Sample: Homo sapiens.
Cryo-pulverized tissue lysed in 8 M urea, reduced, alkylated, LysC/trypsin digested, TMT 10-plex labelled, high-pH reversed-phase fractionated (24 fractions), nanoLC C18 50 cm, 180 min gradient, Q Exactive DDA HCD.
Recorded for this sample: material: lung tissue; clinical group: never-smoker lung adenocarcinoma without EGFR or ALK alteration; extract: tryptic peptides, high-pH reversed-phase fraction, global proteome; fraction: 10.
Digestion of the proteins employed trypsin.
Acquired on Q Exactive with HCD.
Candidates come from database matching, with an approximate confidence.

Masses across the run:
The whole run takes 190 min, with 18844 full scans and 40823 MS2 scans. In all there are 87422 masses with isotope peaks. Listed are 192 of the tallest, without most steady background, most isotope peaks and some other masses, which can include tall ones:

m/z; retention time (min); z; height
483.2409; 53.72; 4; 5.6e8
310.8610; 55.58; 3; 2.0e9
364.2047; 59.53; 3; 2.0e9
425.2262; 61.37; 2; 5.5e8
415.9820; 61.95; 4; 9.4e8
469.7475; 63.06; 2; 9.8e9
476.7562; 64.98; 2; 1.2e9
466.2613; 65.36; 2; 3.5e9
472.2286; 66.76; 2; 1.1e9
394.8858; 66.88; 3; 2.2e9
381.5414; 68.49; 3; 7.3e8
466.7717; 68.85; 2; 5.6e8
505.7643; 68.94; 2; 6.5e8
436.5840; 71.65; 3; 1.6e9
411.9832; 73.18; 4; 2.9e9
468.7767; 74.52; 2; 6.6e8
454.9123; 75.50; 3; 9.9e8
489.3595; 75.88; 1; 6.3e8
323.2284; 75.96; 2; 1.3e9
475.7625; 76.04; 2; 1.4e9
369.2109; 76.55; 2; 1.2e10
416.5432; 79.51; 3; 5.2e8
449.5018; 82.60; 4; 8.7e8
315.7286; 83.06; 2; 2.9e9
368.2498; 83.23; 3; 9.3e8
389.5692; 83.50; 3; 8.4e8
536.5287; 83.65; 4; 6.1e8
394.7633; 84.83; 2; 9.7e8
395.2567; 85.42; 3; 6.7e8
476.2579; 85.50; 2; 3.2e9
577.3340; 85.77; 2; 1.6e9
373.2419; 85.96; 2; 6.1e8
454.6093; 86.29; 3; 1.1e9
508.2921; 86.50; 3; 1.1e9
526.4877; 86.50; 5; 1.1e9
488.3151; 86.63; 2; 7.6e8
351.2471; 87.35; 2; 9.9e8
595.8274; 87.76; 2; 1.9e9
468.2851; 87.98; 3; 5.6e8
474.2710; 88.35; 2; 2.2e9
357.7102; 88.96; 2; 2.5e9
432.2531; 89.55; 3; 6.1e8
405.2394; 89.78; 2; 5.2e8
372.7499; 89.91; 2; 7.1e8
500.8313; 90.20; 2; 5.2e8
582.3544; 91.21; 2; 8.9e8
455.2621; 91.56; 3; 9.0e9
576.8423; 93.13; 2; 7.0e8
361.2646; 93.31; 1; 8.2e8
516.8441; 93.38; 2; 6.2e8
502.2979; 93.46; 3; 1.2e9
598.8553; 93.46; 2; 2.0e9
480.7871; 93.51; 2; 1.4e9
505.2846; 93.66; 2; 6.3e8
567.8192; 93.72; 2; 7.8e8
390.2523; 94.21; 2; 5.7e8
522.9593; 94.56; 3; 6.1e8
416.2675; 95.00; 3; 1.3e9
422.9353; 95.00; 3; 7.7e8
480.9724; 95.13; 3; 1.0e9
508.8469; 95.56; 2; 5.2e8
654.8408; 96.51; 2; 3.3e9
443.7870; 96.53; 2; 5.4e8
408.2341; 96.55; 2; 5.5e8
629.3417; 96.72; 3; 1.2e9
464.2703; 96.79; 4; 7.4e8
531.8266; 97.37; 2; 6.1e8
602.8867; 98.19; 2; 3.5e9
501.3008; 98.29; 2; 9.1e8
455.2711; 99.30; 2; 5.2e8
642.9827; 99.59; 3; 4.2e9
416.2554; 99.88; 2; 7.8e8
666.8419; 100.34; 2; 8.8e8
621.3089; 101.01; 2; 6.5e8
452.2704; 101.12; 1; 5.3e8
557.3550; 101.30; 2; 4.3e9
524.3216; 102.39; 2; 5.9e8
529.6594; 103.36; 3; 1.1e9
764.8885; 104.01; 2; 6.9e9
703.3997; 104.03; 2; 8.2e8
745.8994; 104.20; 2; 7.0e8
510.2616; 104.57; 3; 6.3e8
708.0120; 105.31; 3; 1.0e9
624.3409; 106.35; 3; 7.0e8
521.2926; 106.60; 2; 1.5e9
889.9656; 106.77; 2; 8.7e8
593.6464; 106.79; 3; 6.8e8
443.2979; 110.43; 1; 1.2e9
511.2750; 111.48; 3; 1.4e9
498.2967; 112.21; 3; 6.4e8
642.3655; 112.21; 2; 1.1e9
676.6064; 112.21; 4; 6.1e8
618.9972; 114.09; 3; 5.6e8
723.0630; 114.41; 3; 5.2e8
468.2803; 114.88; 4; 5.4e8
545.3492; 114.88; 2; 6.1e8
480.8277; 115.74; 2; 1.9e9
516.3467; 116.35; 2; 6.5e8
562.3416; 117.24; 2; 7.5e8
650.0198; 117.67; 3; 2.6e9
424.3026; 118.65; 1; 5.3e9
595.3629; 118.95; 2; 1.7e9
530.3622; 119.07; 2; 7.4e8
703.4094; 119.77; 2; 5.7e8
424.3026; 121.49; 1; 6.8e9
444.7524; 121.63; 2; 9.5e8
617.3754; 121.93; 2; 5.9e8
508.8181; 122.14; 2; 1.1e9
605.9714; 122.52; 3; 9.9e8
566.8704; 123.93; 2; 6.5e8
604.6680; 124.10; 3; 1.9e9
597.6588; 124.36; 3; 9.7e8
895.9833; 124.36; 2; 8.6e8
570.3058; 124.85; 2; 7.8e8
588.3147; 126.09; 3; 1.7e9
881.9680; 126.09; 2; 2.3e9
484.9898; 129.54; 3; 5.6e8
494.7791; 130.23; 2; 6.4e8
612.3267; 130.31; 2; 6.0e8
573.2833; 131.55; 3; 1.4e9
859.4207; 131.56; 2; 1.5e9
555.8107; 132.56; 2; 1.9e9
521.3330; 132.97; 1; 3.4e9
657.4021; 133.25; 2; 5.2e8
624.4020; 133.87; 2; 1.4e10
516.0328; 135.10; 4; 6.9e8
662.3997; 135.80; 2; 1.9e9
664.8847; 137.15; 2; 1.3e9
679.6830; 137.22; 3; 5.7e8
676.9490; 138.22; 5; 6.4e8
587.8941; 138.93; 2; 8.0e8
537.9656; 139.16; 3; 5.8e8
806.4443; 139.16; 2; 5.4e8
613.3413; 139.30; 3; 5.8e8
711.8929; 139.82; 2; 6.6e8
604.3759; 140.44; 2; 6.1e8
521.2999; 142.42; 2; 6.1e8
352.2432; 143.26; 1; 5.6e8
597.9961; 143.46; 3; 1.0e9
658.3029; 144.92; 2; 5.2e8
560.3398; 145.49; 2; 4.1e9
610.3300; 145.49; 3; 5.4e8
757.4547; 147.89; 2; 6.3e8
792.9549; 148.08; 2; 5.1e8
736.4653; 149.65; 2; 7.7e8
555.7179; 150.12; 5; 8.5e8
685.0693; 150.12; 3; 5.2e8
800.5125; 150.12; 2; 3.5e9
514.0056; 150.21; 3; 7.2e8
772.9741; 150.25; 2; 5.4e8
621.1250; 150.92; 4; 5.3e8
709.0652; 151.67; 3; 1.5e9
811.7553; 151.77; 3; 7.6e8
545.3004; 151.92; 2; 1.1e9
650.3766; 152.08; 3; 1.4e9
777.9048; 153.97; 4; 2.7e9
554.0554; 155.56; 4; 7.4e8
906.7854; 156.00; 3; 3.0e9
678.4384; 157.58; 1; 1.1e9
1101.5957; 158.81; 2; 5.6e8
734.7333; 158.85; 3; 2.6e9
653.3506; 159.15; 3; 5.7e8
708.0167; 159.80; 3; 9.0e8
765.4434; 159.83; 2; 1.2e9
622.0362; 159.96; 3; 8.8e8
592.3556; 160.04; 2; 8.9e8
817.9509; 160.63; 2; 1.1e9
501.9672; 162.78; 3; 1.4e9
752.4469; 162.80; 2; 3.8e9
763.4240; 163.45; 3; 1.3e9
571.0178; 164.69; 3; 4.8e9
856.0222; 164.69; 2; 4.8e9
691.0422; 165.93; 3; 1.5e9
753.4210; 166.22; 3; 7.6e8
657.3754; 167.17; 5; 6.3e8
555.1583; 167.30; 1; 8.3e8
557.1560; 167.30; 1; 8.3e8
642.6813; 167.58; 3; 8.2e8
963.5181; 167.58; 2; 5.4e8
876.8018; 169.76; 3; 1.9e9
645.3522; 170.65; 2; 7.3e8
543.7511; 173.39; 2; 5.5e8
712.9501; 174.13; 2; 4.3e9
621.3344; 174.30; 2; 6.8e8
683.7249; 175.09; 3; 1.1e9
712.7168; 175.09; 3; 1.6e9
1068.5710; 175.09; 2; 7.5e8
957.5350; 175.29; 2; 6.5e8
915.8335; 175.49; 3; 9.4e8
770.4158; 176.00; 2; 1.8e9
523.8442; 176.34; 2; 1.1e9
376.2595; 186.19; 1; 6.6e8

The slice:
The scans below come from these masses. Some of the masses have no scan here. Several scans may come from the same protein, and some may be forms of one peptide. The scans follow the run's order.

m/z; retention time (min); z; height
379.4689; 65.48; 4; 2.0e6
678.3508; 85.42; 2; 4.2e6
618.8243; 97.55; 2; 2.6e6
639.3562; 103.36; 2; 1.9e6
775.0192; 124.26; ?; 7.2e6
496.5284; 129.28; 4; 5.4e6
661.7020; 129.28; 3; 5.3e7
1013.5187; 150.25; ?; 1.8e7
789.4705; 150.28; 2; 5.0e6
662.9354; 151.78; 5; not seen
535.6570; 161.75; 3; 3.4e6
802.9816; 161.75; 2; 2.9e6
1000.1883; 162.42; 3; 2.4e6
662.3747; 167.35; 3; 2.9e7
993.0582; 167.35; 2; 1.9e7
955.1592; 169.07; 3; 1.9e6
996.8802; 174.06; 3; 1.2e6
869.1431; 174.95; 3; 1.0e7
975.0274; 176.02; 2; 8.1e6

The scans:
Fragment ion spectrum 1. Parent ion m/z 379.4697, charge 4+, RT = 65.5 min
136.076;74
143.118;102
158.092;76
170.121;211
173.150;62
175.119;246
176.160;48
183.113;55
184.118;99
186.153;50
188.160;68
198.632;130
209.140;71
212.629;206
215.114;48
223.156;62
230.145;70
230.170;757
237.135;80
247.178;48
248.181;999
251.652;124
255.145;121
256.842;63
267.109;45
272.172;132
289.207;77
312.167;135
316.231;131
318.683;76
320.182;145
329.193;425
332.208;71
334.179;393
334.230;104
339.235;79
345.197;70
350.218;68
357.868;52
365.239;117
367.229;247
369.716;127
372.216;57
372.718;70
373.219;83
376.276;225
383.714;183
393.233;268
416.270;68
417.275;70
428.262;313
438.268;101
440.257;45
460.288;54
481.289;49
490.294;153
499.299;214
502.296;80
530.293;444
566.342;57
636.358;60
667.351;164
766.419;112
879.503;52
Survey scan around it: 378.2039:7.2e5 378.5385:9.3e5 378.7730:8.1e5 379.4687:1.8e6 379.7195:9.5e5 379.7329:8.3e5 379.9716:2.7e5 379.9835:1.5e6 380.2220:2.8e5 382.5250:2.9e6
Peak assignments: 230.17 = whole tag | 530.29 = b2 | 329.19 = y3 | 334.18 = b3²⁺ | 428.26 = y4 | 393.23 = b1 | 175.12 = y1 | 499.30 = y5 | 383.71 = b4²⁺ | 667.35 = b3 | 312.17 = y3-NH3 | 272.17 = y2 | 255.15 = y2-NH3 | 365.24 = a1 | 766.42 = b4 | 502.30 = a2 | 237.14 = int. HV | 158.09 = y1-NH3 | 318.68 = y6²⁺ | 136.08 = imm. Y | 209.14 = int. HV-CO | 350.22 = int. HVI | 636.36 = y6 | 879.50 = b5 | 440.26 = b5²⁺
Peptide call: [+229.1629]-YHHVIHAVGPR
Assignment confidence: very high, 99%
Protein: Protein mono-ADP-ribosyltransferase PARP14 (PARP14, Q460N5)

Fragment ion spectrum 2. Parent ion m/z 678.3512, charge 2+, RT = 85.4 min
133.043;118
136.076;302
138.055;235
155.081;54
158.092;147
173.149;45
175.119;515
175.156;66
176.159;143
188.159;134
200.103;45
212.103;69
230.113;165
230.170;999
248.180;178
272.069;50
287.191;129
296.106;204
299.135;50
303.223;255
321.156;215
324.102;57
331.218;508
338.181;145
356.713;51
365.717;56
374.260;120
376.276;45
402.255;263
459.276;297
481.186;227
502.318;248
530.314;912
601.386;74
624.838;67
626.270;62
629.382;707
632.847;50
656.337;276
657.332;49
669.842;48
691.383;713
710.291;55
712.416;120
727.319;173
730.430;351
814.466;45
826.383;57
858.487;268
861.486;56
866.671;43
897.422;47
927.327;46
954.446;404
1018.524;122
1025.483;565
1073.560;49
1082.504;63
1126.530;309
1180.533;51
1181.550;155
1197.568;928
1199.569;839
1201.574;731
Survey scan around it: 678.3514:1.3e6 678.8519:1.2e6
Peak assignments: 230.17 = whole tag | 530.31 = b4 | 629.38 = b5 | 1025.48 = y9 | 175.12 = y1 | 331.22 = b1 | 954.45 = y8 | 730.43 = b6 | 136.08 = imm. Y | 459.28 = b3 | 858.49 = b7 | 402.26 = b2 | 303.22 = a1 | 502.32 = a4 | 481.19 = y3-NH3 | 321.16 = y2-NH3 | 296.11 = int. C[+57.0215]Y-CO | 727.32 = y5 | 230.11 = int. TQ | 158.09 = y1-NH3 | 338.18 = y2 | 1018.52 = b8 | 374.26 = a2 | 712.42 = b6-H2O | 133.04 = imm. C(cam) | 601.39 = a5 | 212.10 = int. TQ-H2O | 626.27 = y4 | 324.10 = int. C[+57.0215]Y | 826.38 = y6 | 710.29 = y5-NH3 | 669.84 = parent-NH3²⁺ | 897.42 = y7 | 200.10 = int. AGA
Peptide call: [+229.1629]-TAGAVTQC[+57.0215]YR
Assignment confidence: very high, 99%
Protein: Large ribosomal subunit protein eL20 (RPL18A, Q02543)

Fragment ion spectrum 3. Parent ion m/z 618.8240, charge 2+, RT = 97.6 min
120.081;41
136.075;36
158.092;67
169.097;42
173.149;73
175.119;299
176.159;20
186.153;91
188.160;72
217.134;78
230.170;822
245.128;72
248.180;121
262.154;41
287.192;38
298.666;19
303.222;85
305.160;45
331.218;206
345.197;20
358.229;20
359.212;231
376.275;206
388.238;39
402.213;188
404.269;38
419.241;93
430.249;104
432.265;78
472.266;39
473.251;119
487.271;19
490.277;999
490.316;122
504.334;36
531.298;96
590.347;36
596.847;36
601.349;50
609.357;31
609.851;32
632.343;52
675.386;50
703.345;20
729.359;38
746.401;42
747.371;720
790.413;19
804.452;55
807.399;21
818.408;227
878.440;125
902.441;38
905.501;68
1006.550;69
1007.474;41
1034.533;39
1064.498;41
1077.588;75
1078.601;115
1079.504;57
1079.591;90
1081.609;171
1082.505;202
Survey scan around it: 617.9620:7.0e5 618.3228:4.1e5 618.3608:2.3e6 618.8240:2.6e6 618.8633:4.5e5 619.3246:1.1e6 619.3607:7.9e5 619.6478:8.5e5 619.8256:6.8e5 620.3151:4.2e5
Peak assignments: 490.28 = y4 | 230.17 = whole tag | 747.37 = b5 | 175.12 = y1 | 359.21 = b1 | 818.41 = b6 | 331.22 = a1 | 402.21 = y3-NH3 | 878.44 = y8 | 473.25 = y4-NH3 | 430.25 = b2 | 531.30 = b3 | 419.24 = y3 | 217.13 = int. PF-CO | 245.13 = int. PF | 158.09 = y1-NH3 | 632.34 = b4 | 305.16 = y2-NH3 | 169.10 = int. AP | 120.08 = imm. F | 472.27 = y4-H2O | 729.36 = b5-H2O | 807.40 = y7 | 790.41 = a6
Peptide call: [+229.1629]-EATTN[+0.9840]APFR
Assignment confidence: very high, 99%
Protein: Leukocyte elastase inhibitor (SERPINB1, P30740)

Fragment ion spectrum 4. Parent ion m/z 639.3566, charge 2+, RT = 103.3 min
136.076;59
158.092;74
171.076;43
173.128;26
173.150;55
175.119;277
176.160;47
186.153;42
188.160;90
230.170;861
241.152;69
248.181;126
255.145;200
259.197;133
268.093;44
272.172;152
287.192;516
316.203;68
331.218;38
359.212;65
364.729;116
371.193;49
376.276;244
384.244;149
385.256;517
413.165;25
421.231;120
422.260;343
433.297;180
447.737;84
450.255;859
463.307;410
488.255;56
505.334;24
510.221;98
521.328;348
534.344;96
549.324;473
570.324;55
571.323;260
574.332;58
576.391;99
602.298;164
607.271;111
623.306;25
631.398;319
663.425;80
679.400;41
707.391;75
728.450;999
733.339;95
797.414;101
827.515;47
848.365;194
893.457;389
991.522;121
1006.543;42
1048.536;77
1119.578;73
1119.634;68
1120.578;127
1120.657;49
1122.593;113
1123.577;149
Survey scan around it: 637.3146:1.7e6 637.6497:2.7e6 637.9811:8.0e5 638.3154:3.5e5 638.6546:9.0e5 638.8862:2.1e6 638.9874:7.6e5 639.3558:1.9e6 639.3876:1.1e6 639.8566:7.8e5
Peak assignments: 230.17 = whole tag | 385.26 = y3 | 287.19 = b1 | 893.46 = b7 | 175.12 = y1 | 571.32 = y5 | 255.15 = y2-NH3 | 272.17 = y2 | 384.24 = b2 | 259.20 = a1 | 991.52 = y9 | 607.27 = int. PPPEAD | 797.41 = y7 | 510.22 = int. PPEAD | 447.74 = y8²⁺ | 707.39 = b5 | 158.09 = y1-NH3 | 1006.54 = b8 | 679.40 = a5 | 413.17 = int. PEAD | 623.31 = int. PPEADL
Peptide call: [+229.1629]-GPPPEADLPR
Assignment confidence: very high, 99%
Protein: Sharpin (SHARPIN, Q9H0F6)

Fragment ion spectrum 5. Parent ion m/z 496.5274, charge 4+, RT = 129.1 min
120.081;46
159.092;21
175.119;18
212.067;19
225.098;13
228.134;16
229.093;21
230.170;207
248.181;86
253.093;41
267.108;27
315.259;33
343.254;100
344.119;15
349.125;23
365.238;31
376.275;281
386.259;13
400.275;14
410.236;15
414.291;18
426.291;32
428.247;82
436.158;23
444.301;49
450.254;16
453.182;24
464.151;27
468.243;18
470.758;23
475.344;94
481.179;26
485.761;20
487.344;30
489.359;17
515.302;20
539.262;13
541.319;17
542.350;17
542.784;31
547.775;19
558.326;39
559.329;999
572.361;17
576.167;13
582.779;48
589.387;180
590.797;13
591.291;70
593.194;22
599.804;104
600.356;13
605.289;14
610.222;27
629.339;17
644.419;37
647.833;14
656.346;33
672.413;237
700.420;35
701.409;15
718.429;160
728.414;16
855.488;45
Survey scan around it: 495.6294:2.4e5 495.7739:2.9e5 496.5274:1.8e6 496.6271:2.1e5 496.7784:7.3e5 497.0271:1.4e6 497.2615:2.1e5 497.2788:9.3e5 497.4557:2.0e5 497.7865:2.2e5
Peak assignments: 559.33 = b3 | 376.28 = y1 | 672.41 = b4 | 230.17 = whole tag | 589.39 = y3 | 718.43 = y4 | 599.80 = y8²⁺ | 343.25 = b1 | 475.34 = y2 | 428.25 = y5²⁺ | 591.29 = y8-NH3²⁺ | 444.30 = b2 | 855.49 = y5 | 253.09 = int. DH | 644.42 = a4 | 700.42 = y4-H2O | 315.26 = a1 | 656.35 = y9²⁺ | 426.29 = b2-H2O | 542.78 = y7²⁺ | 267.11 = int. HE | 481.18 = int. NNDH | 229.09 = int. NN | 485.76 = y6²⁺ | 572.36 = y3-NH3 | 541.32 = b3-H2O | 228.13 = int. IN | 344.12 = int. NND | 701.41 = y4-NH3 | 647.83 = y9-NH3²⁺ | 590.80 = y8-H2O²⁺ | 225.10 = int. DH-CO
Peptide call: [+229.1629]-LTDIINNDHENVK[+229.1629]
Assignment confidence: very high, 99%
Protein: Glycerol-3-phosphate dehydrogenase 1-like protein (GPD1L, Q8N335)

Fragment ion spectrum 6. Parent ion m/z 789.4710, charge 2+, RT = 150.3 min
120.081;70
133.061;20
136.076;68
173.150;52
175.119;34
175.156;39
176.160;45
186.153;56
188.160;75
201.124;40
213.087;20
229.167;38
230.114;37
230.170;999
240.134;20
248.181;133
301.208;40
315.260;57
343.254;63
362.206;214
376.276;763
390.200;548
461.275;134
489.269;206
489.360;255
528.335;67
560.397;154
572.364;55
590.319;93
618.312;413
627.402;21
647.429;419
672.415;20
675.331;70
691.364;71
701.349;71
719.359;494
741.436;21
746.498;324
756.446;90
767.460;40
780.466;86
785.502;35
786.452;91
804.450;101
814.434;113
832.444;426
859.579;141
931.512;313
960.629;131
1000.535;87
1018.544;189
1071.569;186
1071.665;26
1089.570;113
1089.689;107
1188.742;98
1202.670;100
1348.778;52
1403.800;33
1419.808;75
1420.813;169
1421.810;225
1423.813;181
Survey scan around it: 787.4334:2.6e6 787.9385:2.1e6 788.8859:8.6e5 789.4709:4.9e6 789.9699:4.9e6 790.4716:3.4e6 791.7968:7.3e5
Peak assignments: 230.17 = whole tag | 376.28 = y1 | 390.20 = b1 | 719.36 = b4 | 832.44 = b5 | 647.43 = y4 | 618.31 = b3 | 746.50 = y5 | 931.51 = b6 | 489.36 = y2 | 362.21 = a1 | 489.27 = b2 | 1018.54 = b7 | 1071.57 = b8-H2O | 560.40 = y3 | 859.58 = y6 | 461.28 = a2 | 960.63 = y7 | 814.43 = b5-H2O | 804.45 = a5 | 1202.67 = b9 | 1188.74 = y9 | 590.32 = a3 | 1000.54 = b7-H2O | 780.47 = parent-H2O²⁺ | 691.36 = a4 | 701.35 = b4-H2O | 1071.67 = y8-H2O
Peptide call: [+229.1629]-C[+57.0215]VETIVSAIK[+229.1629]
Assignment confidence: very high, 99%
Protein: Protein mono-ADP-ribosyltransferase PARP14 (PARP14, Q460N5)

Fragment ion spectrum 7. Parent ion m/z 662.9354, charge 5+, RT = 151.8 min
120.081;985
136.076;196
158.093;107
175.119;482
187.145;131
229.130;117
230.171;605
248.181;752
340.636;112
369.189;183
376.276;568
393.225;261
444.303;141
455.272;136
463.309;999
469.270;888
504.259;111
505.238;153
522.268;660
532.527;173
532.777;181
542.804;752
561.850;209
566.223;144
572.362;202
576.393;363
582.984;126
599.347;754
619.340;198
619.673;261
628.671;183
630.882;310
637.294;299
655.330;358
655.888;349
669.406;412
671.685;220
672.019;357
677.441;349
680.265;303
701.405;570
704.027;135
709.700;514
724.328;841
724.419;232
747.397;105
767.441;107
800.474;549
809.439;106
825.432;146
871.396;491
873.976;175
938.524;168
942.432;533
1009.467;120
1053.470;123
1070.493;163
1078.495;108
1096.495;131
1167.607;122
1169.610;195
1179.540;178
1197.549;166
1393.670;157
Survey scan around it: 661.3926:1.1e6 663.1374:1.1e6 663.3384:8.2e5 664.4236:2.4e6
Peak assignments: 120.08 = imm. F | 469.27 = b6²⁺ | 724.33 = y6 | 599.35 = b8²⁺ | 542.80 = b7²⁺ | 522.27 = y4 | 230.17 = whole tag | 701.41 = b4 | 800.47 = b5 | 942.43 = y8 | 709.70 = b16³⁺ | 871.40 = y7 | 175.12 = y1 | 672.02 = b15³⁺ iso1 | 655.89 = b9²⁺ | 680.27 = int. PSDHEN | 637.29 = y5 | 393.23 = y3 | 724.42 = b10²⁺ | 671.69 = b15³⁺ | 572.36 = b3 | 628.67 = b14³⁺ | 873.98 = b13²⁺ | 1070.49 = y9 | 505.24 = y4-NH3 | 566.22 = int. PSDHE | 444.30 = b2 | 582.98 = b13³⁺ | 1053.47 = y9-NH3 | 229.13 = y2-NH3 | 504.26 = y4-H2O | 158.09 = y1-NH3 | 747.40 = b17³⁺
Peptide call: [+229.1629]-TLQEVHFLLHPSDHENIQAFSDEFAR with an M+1 precursor
Assignment confidence: very high, 98%
Protein: Protein mono-ADP-ribosyltransferase PARP14 (PARP14, Q460N5)

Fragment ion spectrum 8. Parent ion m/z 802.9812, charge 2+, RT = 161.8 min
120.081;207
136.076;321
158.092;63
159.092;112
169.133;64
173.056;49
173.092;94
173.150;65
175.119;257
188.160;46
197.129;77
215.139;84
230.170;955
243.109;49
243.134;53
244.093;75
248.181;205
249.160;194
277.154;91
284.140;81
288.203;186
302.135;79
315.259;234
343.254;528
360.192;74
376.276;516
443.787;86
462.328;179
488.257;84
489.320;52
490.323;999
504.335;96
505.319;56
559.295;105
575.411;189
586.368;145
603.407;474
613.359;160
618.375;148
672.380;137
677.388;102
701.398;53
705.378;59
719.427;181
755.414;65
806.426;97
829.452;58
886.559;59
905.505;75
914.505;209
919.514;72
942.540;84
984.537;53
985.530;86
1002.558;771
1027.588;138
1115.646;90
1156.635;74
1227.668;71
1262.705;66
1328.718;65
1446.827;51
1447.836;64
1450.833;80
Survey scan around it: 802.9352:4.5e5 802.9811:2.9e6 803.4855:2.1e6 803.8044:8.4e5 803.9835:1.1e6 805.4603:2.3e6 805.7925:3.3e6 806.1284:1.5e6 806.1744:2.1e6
Peak assignments: 490.32 = b2 | 230.17 = whole tag | 1002.56 = y6 | 343.25 = b1 | 376.28 = y1 | 603.41 = b3 | 315.26 = a1 | 120.08 = imm. F | 575.41 = a3 | 719.43 = y4 | 462.33 = a2 | 618.38 = y3 | 159.09 = imm. W | 504.34 = y2 | 1115.65 = y7 | 985.53 = y6-NH3 | 284.14 = int. PW | 905.51 = y5 | 1262.71 = y8 | 243.11 = int. NQ
Peptide call: [+229.1629]-LFIPWTNQK[+229.1629]
Assignment confidence: very high, 99%
Protein: Integrator complex subunit 11 (INTS11, Q5TA45)

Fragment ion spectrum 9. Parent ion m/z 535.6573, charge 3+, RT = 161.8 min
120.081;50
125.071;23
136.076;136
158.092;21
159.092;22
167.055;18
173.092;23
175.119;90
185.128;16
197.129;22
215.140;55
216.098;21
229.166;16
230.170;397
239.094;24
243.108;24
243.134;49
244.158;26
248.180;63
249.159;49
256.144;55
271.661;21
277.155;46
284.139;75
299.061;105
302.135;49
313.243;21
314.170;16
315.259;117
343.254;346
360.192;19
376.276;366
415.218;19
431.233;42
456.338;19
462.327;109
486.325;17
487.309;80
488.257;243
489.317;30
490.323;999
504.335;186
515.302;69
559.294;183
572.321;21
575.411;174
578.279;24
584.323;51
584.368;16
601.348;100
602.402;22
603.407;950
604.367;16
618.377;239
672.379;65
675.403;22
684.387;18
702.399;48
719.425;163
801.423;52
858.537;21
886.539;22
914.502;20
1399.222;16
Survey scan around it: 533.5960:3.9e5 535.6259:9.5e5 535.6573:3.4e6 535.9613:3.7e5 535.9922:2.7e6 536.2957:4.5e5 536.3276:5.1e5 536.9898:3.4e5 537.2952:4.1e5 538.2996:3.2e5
The same neutral mass as scan 8, in a different charge state and at about the same time. Recurring here: scan 8's b1, b2, b3, y1, y2, y3 and y4.
Peak assignments: 490.32 = b2 | 603.41 = b3 | 230.17 = whole tag | 376.28 = y1 | 343.25 = b1 | 618.38 = y3 | 504.34 = y2 | 575.41 = a3 | 719.43 = y4 | 315.26 = a1 | 462.33 = a2 | 601.35 = y3-NH3 | 487.31 = y2-NH3 | 284.14 = int. PW | 256.14 = int. PW-CO | 120.08 = imm. F | 702.40 = y4-NH3 | 244.16 = y2-NH3²⁺ | 243.11 = int. NQ | 886.54 = b5 | 159.09 = imm. W | 216.10 = int. TN | 486.33 = y2-H2O
Peptide call: [+229.1629]-LFIPWTNQK[+229.1629]
Assignment confidence: very high, 99%
Protein: Integrator complex subunit 11 (INTS11, Q5TA45)

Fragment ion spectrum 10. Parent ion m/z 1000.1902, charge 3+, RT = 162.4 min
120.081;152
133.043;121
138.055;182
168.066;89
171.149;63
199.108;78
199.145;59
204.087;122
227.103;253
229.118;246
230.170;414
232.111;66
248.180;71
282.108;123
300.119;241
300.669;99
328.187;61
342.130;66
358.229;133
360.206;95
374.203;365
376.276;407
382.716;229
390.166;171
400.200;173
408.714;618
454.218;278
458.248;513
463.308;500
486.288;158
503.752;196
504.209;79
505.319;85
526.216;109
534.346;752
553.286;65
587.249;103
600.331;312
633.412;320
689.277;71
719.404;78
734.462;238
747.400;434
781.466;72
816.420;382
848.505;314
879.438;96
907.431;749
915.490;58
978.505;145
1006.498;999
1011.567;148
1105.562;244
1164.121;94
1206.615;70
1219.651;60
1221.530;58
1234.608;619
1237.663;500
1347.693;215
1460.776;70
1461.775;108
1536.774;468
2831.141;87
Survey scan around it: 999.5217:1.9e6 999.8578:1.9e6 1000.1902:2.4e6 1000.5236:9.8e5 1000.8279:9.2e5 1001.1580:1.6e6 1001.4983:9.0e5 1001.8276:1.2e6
Peak assignments: 1006.50 = b6 | 534.35 = y3 | 907.43 = b5 | 1234.61 = b8 | 1237.66 = y9 | 463.31 = y2 | 1536.77 = y12 | 747.40 = b4 | 230.17 = whole tag | 376.28 = y1 | 633.41 = y4 | 848.51 = y6 | 600.33 = b3 | 227.10 = int. PE | 229.12 = int. VE | 1105.56 = b7 | 300.12 = int. PSD | 734.46 = y5 | 1347.69 = b9 | 390.17 = int. PEY | 486.29 = b2 | 120.08 = imm. F | 1011.57 = y7 | 978.51 = a6 | 358.23 = b1 | 282.11 = int. PSD-H2O | 133.04 = imm. C(cam) | 526.22 = int. PSDPE | 1461.78 = b10 iso1 | 879.44 = a5 | 504.21 = int. PEYN | 719.40 = a4 | 199.11 = int. PE-CO | 689.28 = int. PSDPEY | 1460.78 = b10 | 1206.62 = a8 | 342.13 = int. DPE | 171.15 = int. VV-CO | 328.19 = int. VVE | 1219.65 = y9-H2O | 199.15 = int. VV
Peptide call: [+229.1629]-QQNFC[+57.0215]VVELLPSDPEYNTVASK[+229.1629] with an M+2 precursor
Assignment confidence: very high, 99%
Protein: Protein mono-ADP-ribosyltransferase PARP14 (PARP14, Q460N5)

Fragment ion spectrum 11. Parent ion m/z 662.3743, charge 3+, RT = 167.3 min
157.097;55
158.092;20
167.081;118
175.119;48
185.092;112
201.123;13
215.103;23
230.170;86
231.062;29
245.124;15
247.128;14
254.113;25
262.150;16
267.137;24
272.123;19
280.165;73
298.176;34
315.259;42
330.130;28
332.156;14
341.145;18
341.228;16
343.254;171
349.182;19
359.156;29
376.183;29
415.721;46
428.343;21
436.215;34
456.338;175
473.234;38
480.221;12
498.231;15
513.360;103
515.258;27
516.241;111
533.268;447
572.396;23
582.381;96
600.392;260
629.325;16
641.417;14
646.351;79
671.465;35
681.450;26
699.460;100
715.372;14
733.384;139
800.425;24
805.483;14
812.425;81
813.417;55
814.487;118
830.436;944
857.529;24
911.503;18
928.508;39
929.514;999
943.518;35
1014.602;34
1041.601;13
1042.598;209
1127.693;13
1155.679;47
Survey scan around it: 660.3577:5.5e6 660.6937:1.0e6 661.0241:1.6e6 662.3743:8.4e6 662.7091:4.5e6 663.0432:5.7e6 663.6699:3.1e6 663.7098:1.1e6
Peak assignments: 929.51 = b7 | 830.44 = y8 | 533.27 = y5 | 600.39 = b4 | 1042.60 = b8 | 456.34 = b2 | 343.25 = b1 | 733.38 = y7 | 814.49 = b6 | 167.08 = int. PS-H2O | 185.09 = int. PS | 516.24 = y5-NH3 | 513.36 = b3 | 699.46 = b5 | 582.38 = b4-H2O | 230.17 = whole tag | 812.43 = y8-H2O | 646.35 = y6 | 280.17 = int. LPS-H2O | 813.42 = y8-NH3 | 157.10 = int. PS-CO | 175.12 = y1 | 1155.68 = b9 | 415.72 = y8²⁺ | 315.26 = a1 | 671.47 = a5 | 943.52 = y9 | 436.22 = y4 | 1014.60 = a8 | 298.18 = int. LPS | 359.16 = int. GSVD | 231.06 = int. DD | 330.13 = int. VDD | 515.26 = y5-H2O | 681.45 = b5-H2O | 254.11 = int. PSS-H2O | 267.14 = y5²⁺ | 572.40 = a4 | 215.10 = int. VD | 428.34 = a2 | 158.09 = y1-NH3 | 272.12 = int. PSS | 349.18 = y3 | 911.50 = b7-H2O | 262.15 = y2 | 629.33 = y6-NH3 | 245.12 = y2-NH3 | 332.16 = y3-NH3 | 715.37 = y7-H2O | 1127.69 = a9 | 201.12 = int. SL
Peptide call: [+229.1629]-LIGSVDDLLPSLPSSSR
Assignment confidence: very high, 99%
Protein: Protein-tyrosine kinase 2-beta (PTK2B, Q14289)

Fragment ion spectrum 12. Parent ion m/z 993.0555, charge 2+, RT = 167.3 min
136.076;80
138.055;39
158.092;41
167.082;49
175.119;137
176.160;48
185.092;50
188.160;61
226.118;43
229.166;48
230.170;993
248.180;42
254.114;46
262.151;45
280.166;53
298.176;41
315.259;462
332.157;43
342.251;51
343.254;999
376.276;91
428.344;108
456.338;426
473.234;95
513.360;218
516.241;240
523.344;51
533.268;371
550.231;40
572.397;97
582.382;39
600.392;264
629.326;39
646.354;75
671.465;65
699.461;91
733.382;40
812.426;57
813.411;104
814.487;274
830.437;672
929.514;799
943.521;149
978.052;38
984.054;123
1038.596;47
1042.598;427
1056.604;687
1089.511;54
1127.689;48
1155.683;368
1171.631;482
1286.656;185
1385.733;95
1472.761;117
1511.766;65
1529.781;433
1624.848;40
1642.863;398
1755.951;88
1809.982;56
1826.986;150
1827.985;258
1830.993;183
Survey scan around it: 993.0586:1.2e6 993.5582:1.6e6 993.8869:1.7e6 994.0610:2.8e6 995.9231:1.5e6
Same neutral mass as scan 11, in a different charge state and at about the same time. Recurring here: that scan's b9, y1, y2, y5, y6, y7, y8 and y9.
Peak assignments: 343.25 = b1 | 230.17 = whole tag | 929.51 = b7 | 1056.60 = y10 | 830.44 = y8 | 1171.63 = y11 | 315.26 = a1 | 1529.78 = y15 | 1042.60 = b8 | 456.34 = b2 | 1642.86 = y16 | 533.27 = y5 | 1155.68 = b9 | 814.49 = b6 | 600.39 = b4 | 516.24 = y5-NH3 | 513.36 = b3 | 1286.66 = y12 | 943.52 = y9 | 175.12 = y1 | 984.05 = parent-H2O²⁺ | 1472.76 = y14 | 428.34 = a2 | 813.41 = y8-NH3 | 572.40 = a4 | 1385.73 = y13 | 699.46 = b5 | 646.35 = y6 | 671.47 = a5 | 1511.77 = y15-H2O | 812.43 = y8-H2O | 280.17 = int. LPS-H2O | 185.09 = int. PS | 167.08 = int. PS-H2O | 1127.69 = a9 | 1038.60 = y10-H2O | 262.15 = y2 | 332.16 = y3-NH3 | 298.18 = int. LPS | 158.09 = y1-NH3 | 733.38 = y7 | 1624.85 = y16-H2O | 582.38 = b4-H2O | 629.33 = y6-NH3
Peptide call: [+229.1629]-LIGSVDDLLPSLPSSSR
Assignment confidence: very high, 99%
Protein: Protein-tyrosine kinase 2-beta (PTK2B, Q14289)

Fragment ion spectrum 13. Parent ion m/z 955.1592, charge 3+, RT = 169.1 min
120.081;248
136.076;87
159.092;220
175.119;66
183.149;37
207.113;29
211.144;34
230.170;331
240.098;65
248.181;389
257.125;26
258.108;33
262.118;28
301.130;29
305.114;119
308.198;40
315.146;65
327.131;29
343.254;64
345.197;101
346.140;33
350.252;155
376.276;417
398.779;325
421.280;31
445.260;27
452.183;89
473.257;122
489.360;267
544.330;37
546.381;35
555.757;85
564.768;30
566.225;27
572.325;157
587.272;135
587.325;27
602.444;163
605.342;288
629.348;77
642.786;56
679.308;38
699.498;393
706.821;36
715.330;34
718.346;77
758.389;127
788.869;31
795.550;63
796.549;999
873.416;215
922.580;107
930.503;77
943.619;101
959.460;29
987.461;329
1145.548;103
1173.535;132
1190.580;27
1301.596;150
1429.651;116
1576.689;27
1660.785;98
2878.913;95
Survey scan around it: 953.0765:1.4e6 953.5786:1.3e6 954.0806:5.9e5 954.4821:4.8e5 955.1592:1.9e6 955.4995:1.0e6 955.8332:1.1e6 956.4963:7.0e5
Peak assignments: 796.55 = y5 | 376.28 = y1 | 699.50 = y4 | 230.17 = whole tag | 987.46 = b7 | 398.78 = y5²⁺ | 489.36 = y2 | 120.08 = imm. F | 159.09 = imm. W | 873.42 = b6 | 602.44 = y3 | 572.33 = b3 | 350.25 = y4²⁺ | 1301.60 = b9 | 1173.54 = b8 | 758.39 = b5 | 473.26 = b2 | 1429.65 = b10 | 1145.55 = a8 | 345.20 = b1 | 943.62 = y6 | 930.50 = y13-NH3²⁺ | 629.35 = b4 | 315.15 = int. WQ | 240.10 = int. EQ-H2O | 308.20 = int. PPL | 544.33 = a3 | 183.15 = int. PL-CO | 211.14 = int. PL | 258.11 = int. EQ | 421.28 = int. PPLL | 959.46 = a7 | 301.13 = int. NW | 445.26 = a2 | 257.13 = int. QQ
Peptide call: [+229.1629]-DQVGEDNWQQFSEQFPPLLK[+229.1629]
Assignment confidence: very high, 99%
Protein: Transportin-2 (TNPO2, O14787)

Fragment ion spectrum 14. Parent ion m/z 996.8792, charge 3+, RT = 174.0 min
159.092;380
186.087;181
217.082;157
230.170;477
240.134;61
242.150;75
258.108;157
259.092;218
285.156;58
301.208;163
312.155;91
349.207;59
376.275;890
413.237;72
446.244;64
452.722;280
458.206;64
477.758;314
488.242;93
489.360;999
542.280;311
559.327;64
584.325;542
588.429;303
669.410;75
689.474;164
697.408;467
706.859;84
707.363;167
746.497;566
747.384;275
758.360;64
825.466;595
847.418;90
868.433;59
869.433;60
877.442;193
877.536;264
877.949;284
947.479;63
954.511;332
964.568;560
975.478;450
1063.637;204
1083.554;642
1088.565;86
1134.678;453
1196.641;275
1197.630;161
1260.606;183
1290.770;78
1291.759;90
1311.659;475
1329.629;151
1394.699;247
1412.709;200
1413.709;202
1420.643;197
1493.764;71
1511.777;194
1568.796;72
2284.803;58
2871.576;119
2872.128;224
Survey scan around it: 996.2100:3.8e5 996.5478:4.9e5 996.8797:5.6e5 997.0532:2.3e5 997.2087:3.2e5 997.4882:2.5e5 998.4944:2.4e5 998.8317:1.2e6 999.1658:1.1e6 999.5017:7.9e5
Peak assignments: 489.36 = y2 | 376.28 = y1 | 1083.55 = b8 | 825.47 = b6 | 746.50 = y5 | 964.57 = y7 | 584.33 = b4 | 230.17 = whole tag | 1311.66 = b10 | 697.41 = b5 | 1134.68 = y9 | 954.51 = b7 | 588.43 = y3 | 1196.64 = b9 | 877.54 = y6 | 1394.70 = b11-H2O | 259.09 = int. EE | 1063.64 = y8 | 1413.71 = b11 iso1 | 1412.71 = b11 | 1511.78 = b12 | 186.09 = int. GQ | 689.47 = y4 | 301.21 = b1 | 217.08 = int. DT | 258.11 = int. QE | 1290.77 = y11 | 242.15 = int. LQ | 669.41 = a5 | 1568.80 = b13 | 1493.76 = b12-H2O | 559.33 = y9-NH3²⁺ | 285.16 = int. VGQ
Peptide call: [+229.1629]-AGPELQEELDTVGQGVAVSMGTVLK[+229.1629] with an M+2 precursor
Assignment confidence: very high, 99%
Protein: Protein mono-ADP-ribosyltransferase PARP14 (PARP14, Q460N5)

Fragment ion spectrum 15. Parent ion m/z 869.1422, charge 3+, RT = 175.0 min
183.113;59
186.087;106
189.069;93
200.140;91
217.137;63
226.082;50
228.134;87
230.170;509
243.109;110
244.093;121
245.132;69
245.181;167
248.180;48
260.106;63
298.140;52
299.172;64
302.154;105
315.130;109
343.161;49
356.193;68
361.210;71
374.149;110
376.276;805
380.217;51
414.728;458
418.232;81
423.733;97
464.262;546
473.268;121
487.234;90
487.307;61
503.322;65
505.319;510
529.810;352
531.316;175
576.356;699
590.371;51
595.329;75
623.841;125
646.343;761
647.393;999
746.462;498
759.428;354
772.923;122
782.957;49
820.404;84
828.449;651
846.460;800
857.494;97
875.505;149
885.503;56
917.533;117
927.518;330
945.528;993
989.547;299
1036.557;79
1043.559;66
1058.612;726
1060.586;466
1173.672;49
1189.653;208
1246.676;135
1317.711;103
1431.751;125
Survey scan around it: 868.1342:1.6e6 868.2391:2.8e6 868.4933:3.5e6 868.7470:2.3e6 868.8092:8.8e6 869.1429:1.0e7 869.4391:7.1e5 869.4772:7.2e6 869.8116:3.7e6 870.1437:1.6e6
Peak assignments: 647.39 = y4 | 945.53 = b7 | 376.28 = y1 | 846.46 = b6 | 646.34 = b4 | 1058.61 = b8 | 576.36 = y3 | 828.45 = b6-H2O | 505.32 = y2 | 230.17 = whole tag | 746.46 = y5 | 1060.59 = y8 | 759.43 = b5 | 927.52 = b7-H2O | 989.55 = y7 | 1189.65 = b9 | 531.32 = b3 | 875.51 = y6 | 1246.68 = b10 | 1431.75 = b12 | 244.09 = int. NE | 917.53 = a7 | 374.15 = int. MGAN | 243.11 = int. GAN | 315.13 = int. ANE | 186.09 = int. AN | 302.15 = int. LMG | 1317.71 = b11 | 857.49 = y6-H2O | 189.07 = int. MG | 200.14 = int. NI-CO | 228.13 = int. NI | 418.23 = b2 | 361.21 = b1 | 245.13 = int. LM | 356.19 = int. GANI | 1043.56 = y8-NH3 | 503.32 = a3 | 299.17 = int. ANI | 260.11 = int. MGA | 217.14 = int. LM-CO | 487.31 = y2-H2O | 226.08 = int. NE-H2O | 343.16 = int. NEV | 1173.67 = y9
Peptide call: [+229.1629]-MGIDISVLMGANIANEVAAEK[+229.1629] with an M+1 precursor
Assignment confidence: very high, 99%
Protein: Glycerol-3-phosphate dehydrogenase 1-like protein (GPD1L, Q8N335)

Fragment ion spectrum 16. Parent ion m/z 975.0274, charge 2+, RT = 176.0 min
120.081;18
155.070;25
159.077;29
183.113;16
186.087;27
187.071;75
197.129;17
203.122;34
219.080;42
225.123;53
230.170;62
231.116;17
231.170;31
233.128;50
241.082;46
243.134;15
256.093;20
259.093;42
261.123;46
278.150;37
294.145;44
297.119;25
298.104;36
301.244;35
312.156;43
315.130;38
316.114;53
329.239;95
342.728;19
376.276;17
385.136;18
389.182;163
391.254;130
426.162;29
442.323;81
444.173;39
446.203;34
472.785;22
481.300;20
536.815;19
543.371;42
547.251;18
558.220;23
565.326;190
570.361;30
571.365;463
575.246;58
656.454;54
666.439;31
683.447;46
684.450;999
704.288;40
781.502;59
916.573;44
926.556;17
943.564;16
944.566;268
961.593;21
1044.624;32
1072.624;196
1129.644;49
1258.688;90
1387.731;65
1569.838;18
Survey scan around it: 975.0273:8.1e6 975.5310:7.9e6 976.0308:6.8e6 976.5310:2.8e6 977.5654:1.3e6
Peak assignments: 684.45 = b4 | 571.37 = b3 | 944.57 = b6 | 1072.62 = b7 | 389.18 = int. PYQ | 329.24 = b1 | 1258.69 = b9 | 442.32 = b2 | 187.07 = int. GE | 1387.73 = b10 | 230.17 = whole tag | 781.50 = b5 | 575.25 = int. PYQGE | 656.45 = a4 | 225.12 = int. LE-H2O | 316.11 = int. GEE | 233.13 = int. PY-CO | 1129.64 = b8 | 261.12 = int. PY | 241.08 = int. EE-H2O | 916.57 = a6 | 219.08 = int. SM | 543.37 = a3 | 259.09 = int. EE | 704.29 = int. PYQGEE | 444.17 = int. QGEE | 315.13 = int. QGE | 298.10 = int. GEE-H2O | 301.24 = a1 | 446.20 = int. PYQG | 203.12 = int. MV-CO | 1044.62 = a7 | 666.44 = b4-H2O | 231.17 = y2 | 159.08 = int. GE-CO | 186.09 = int. QG | 297.12 = int. QGE-H2O | 1569.84 = b12-H2O | 231.12 = int. MV | 926.56 = b6-H2O | 243.13 = int. LE
Peptide call: [+229.1629]-VLELPYQGEELSMVI
Assignment confidence: very high, 99%
Protein: Leukocyte elastase inhibitor (SERPINB1, P30740)

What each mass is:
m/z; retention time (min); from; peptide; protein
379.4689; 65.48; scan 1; [+229.1629]-YHHVIHAVGPR; PARP14
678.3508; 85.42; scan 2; [+229.1629]-TAGAVTQC[+57.0215]YR; RPL18A
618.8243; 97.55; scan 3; [+229.1629]-EATTN[+0.9840]APFR; SERPINB1
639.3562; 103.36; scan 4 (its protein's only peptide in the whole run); [+229.1629]-GPPPEADLPR; SHARPIN (rests on one peptide)
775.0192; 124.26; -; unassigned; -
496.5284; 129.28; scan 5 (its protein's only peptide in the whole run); [+229.1629]-LTDIINNDHENVK[+229.1629]; GPD1L (rests on one peptide)
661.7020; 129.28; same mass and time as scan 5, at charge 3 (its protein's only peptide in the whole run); [+229.1629]-LTDIINNDHENVK[+229.1629]; GPD1L (rests on one peptide)
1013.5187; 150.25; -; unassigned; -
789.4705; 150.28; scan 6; [+229.1629]-C[+57.0215]VETIVSAIK[+229.1629]; PARP14
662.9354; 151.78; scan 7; [+229.1629]-TLQEVHFLLHPSDHENIQAFSDEFAR with an M+1 precursor; PARP14
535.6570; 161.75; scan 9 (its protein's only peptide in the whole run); [+229.1629]-LFIPWTNQK[+229.1629]; INTS11 (rests on one peptide)
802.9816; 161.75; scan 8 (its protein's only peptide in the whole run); [+229.1629]-LFIPWTNQK[+229.1629]; INTS11 (rests on one peptide)
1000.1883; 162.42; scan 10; [+229.1629]-QQNFC[+57.0215]VVELLPSDPEYNTVASK[+229.1629] with an M+2 precursor; PARP14
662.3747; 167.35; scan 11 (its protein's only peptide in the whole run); [+229.1629]-LIGSVDDLLPSLPSSSR; PTK2B (rests on one peptide)
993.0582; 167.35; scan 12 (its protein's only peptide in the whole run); [+229.1629]-LIGSVDDLLPSLPSSSR; PTK2B (rests on one peptide)
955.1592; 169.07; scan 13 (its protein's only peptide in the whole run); [+229.1629]-DQVGEDNWQQFSEQFPPLLK[+229.1629]; TNPO2 (rests on one peptide)
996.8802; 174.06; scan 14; [+229.1629]-AGPELQEELDTVGQGVAVSMGTVLK[+229.1629] with an M+2 precursor; PARP14
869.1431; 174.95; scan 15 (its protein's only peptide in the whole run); [+229.1629]-MGIDISVLMGANIANEVAAEK[+229.1629] with an M+1 precursor; GPD1L (rests on one peptide)
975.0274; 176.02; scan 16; [+229.1629]-VLELPYQGEELSMVI; SERPINB1

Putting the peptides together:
- Scans 1, 6, 7, 10 and 14: 5 peptides of Protein mono-ADP-ribosyltransferase PARP14 (PARP14, Q460N5). These scans cover residues 874-884, 933-942, 1054-1078, 1163-1188 and 1614-1635 of its 1801 residues.
- Scans 3 and 16: 2 peptides of Leukocyte elastase inhibitor (SERPINB1, P30740). These scans cover residues 178-186 and 216-230 of its 379 residues.
- Scans 5 and 15: 2 peptides of Glycerol-3-phosphate dehydrogenase 1-like protein (GPD1L, Q8N335). These scans cover residues 52-64 and 142-162 of its 351 residues.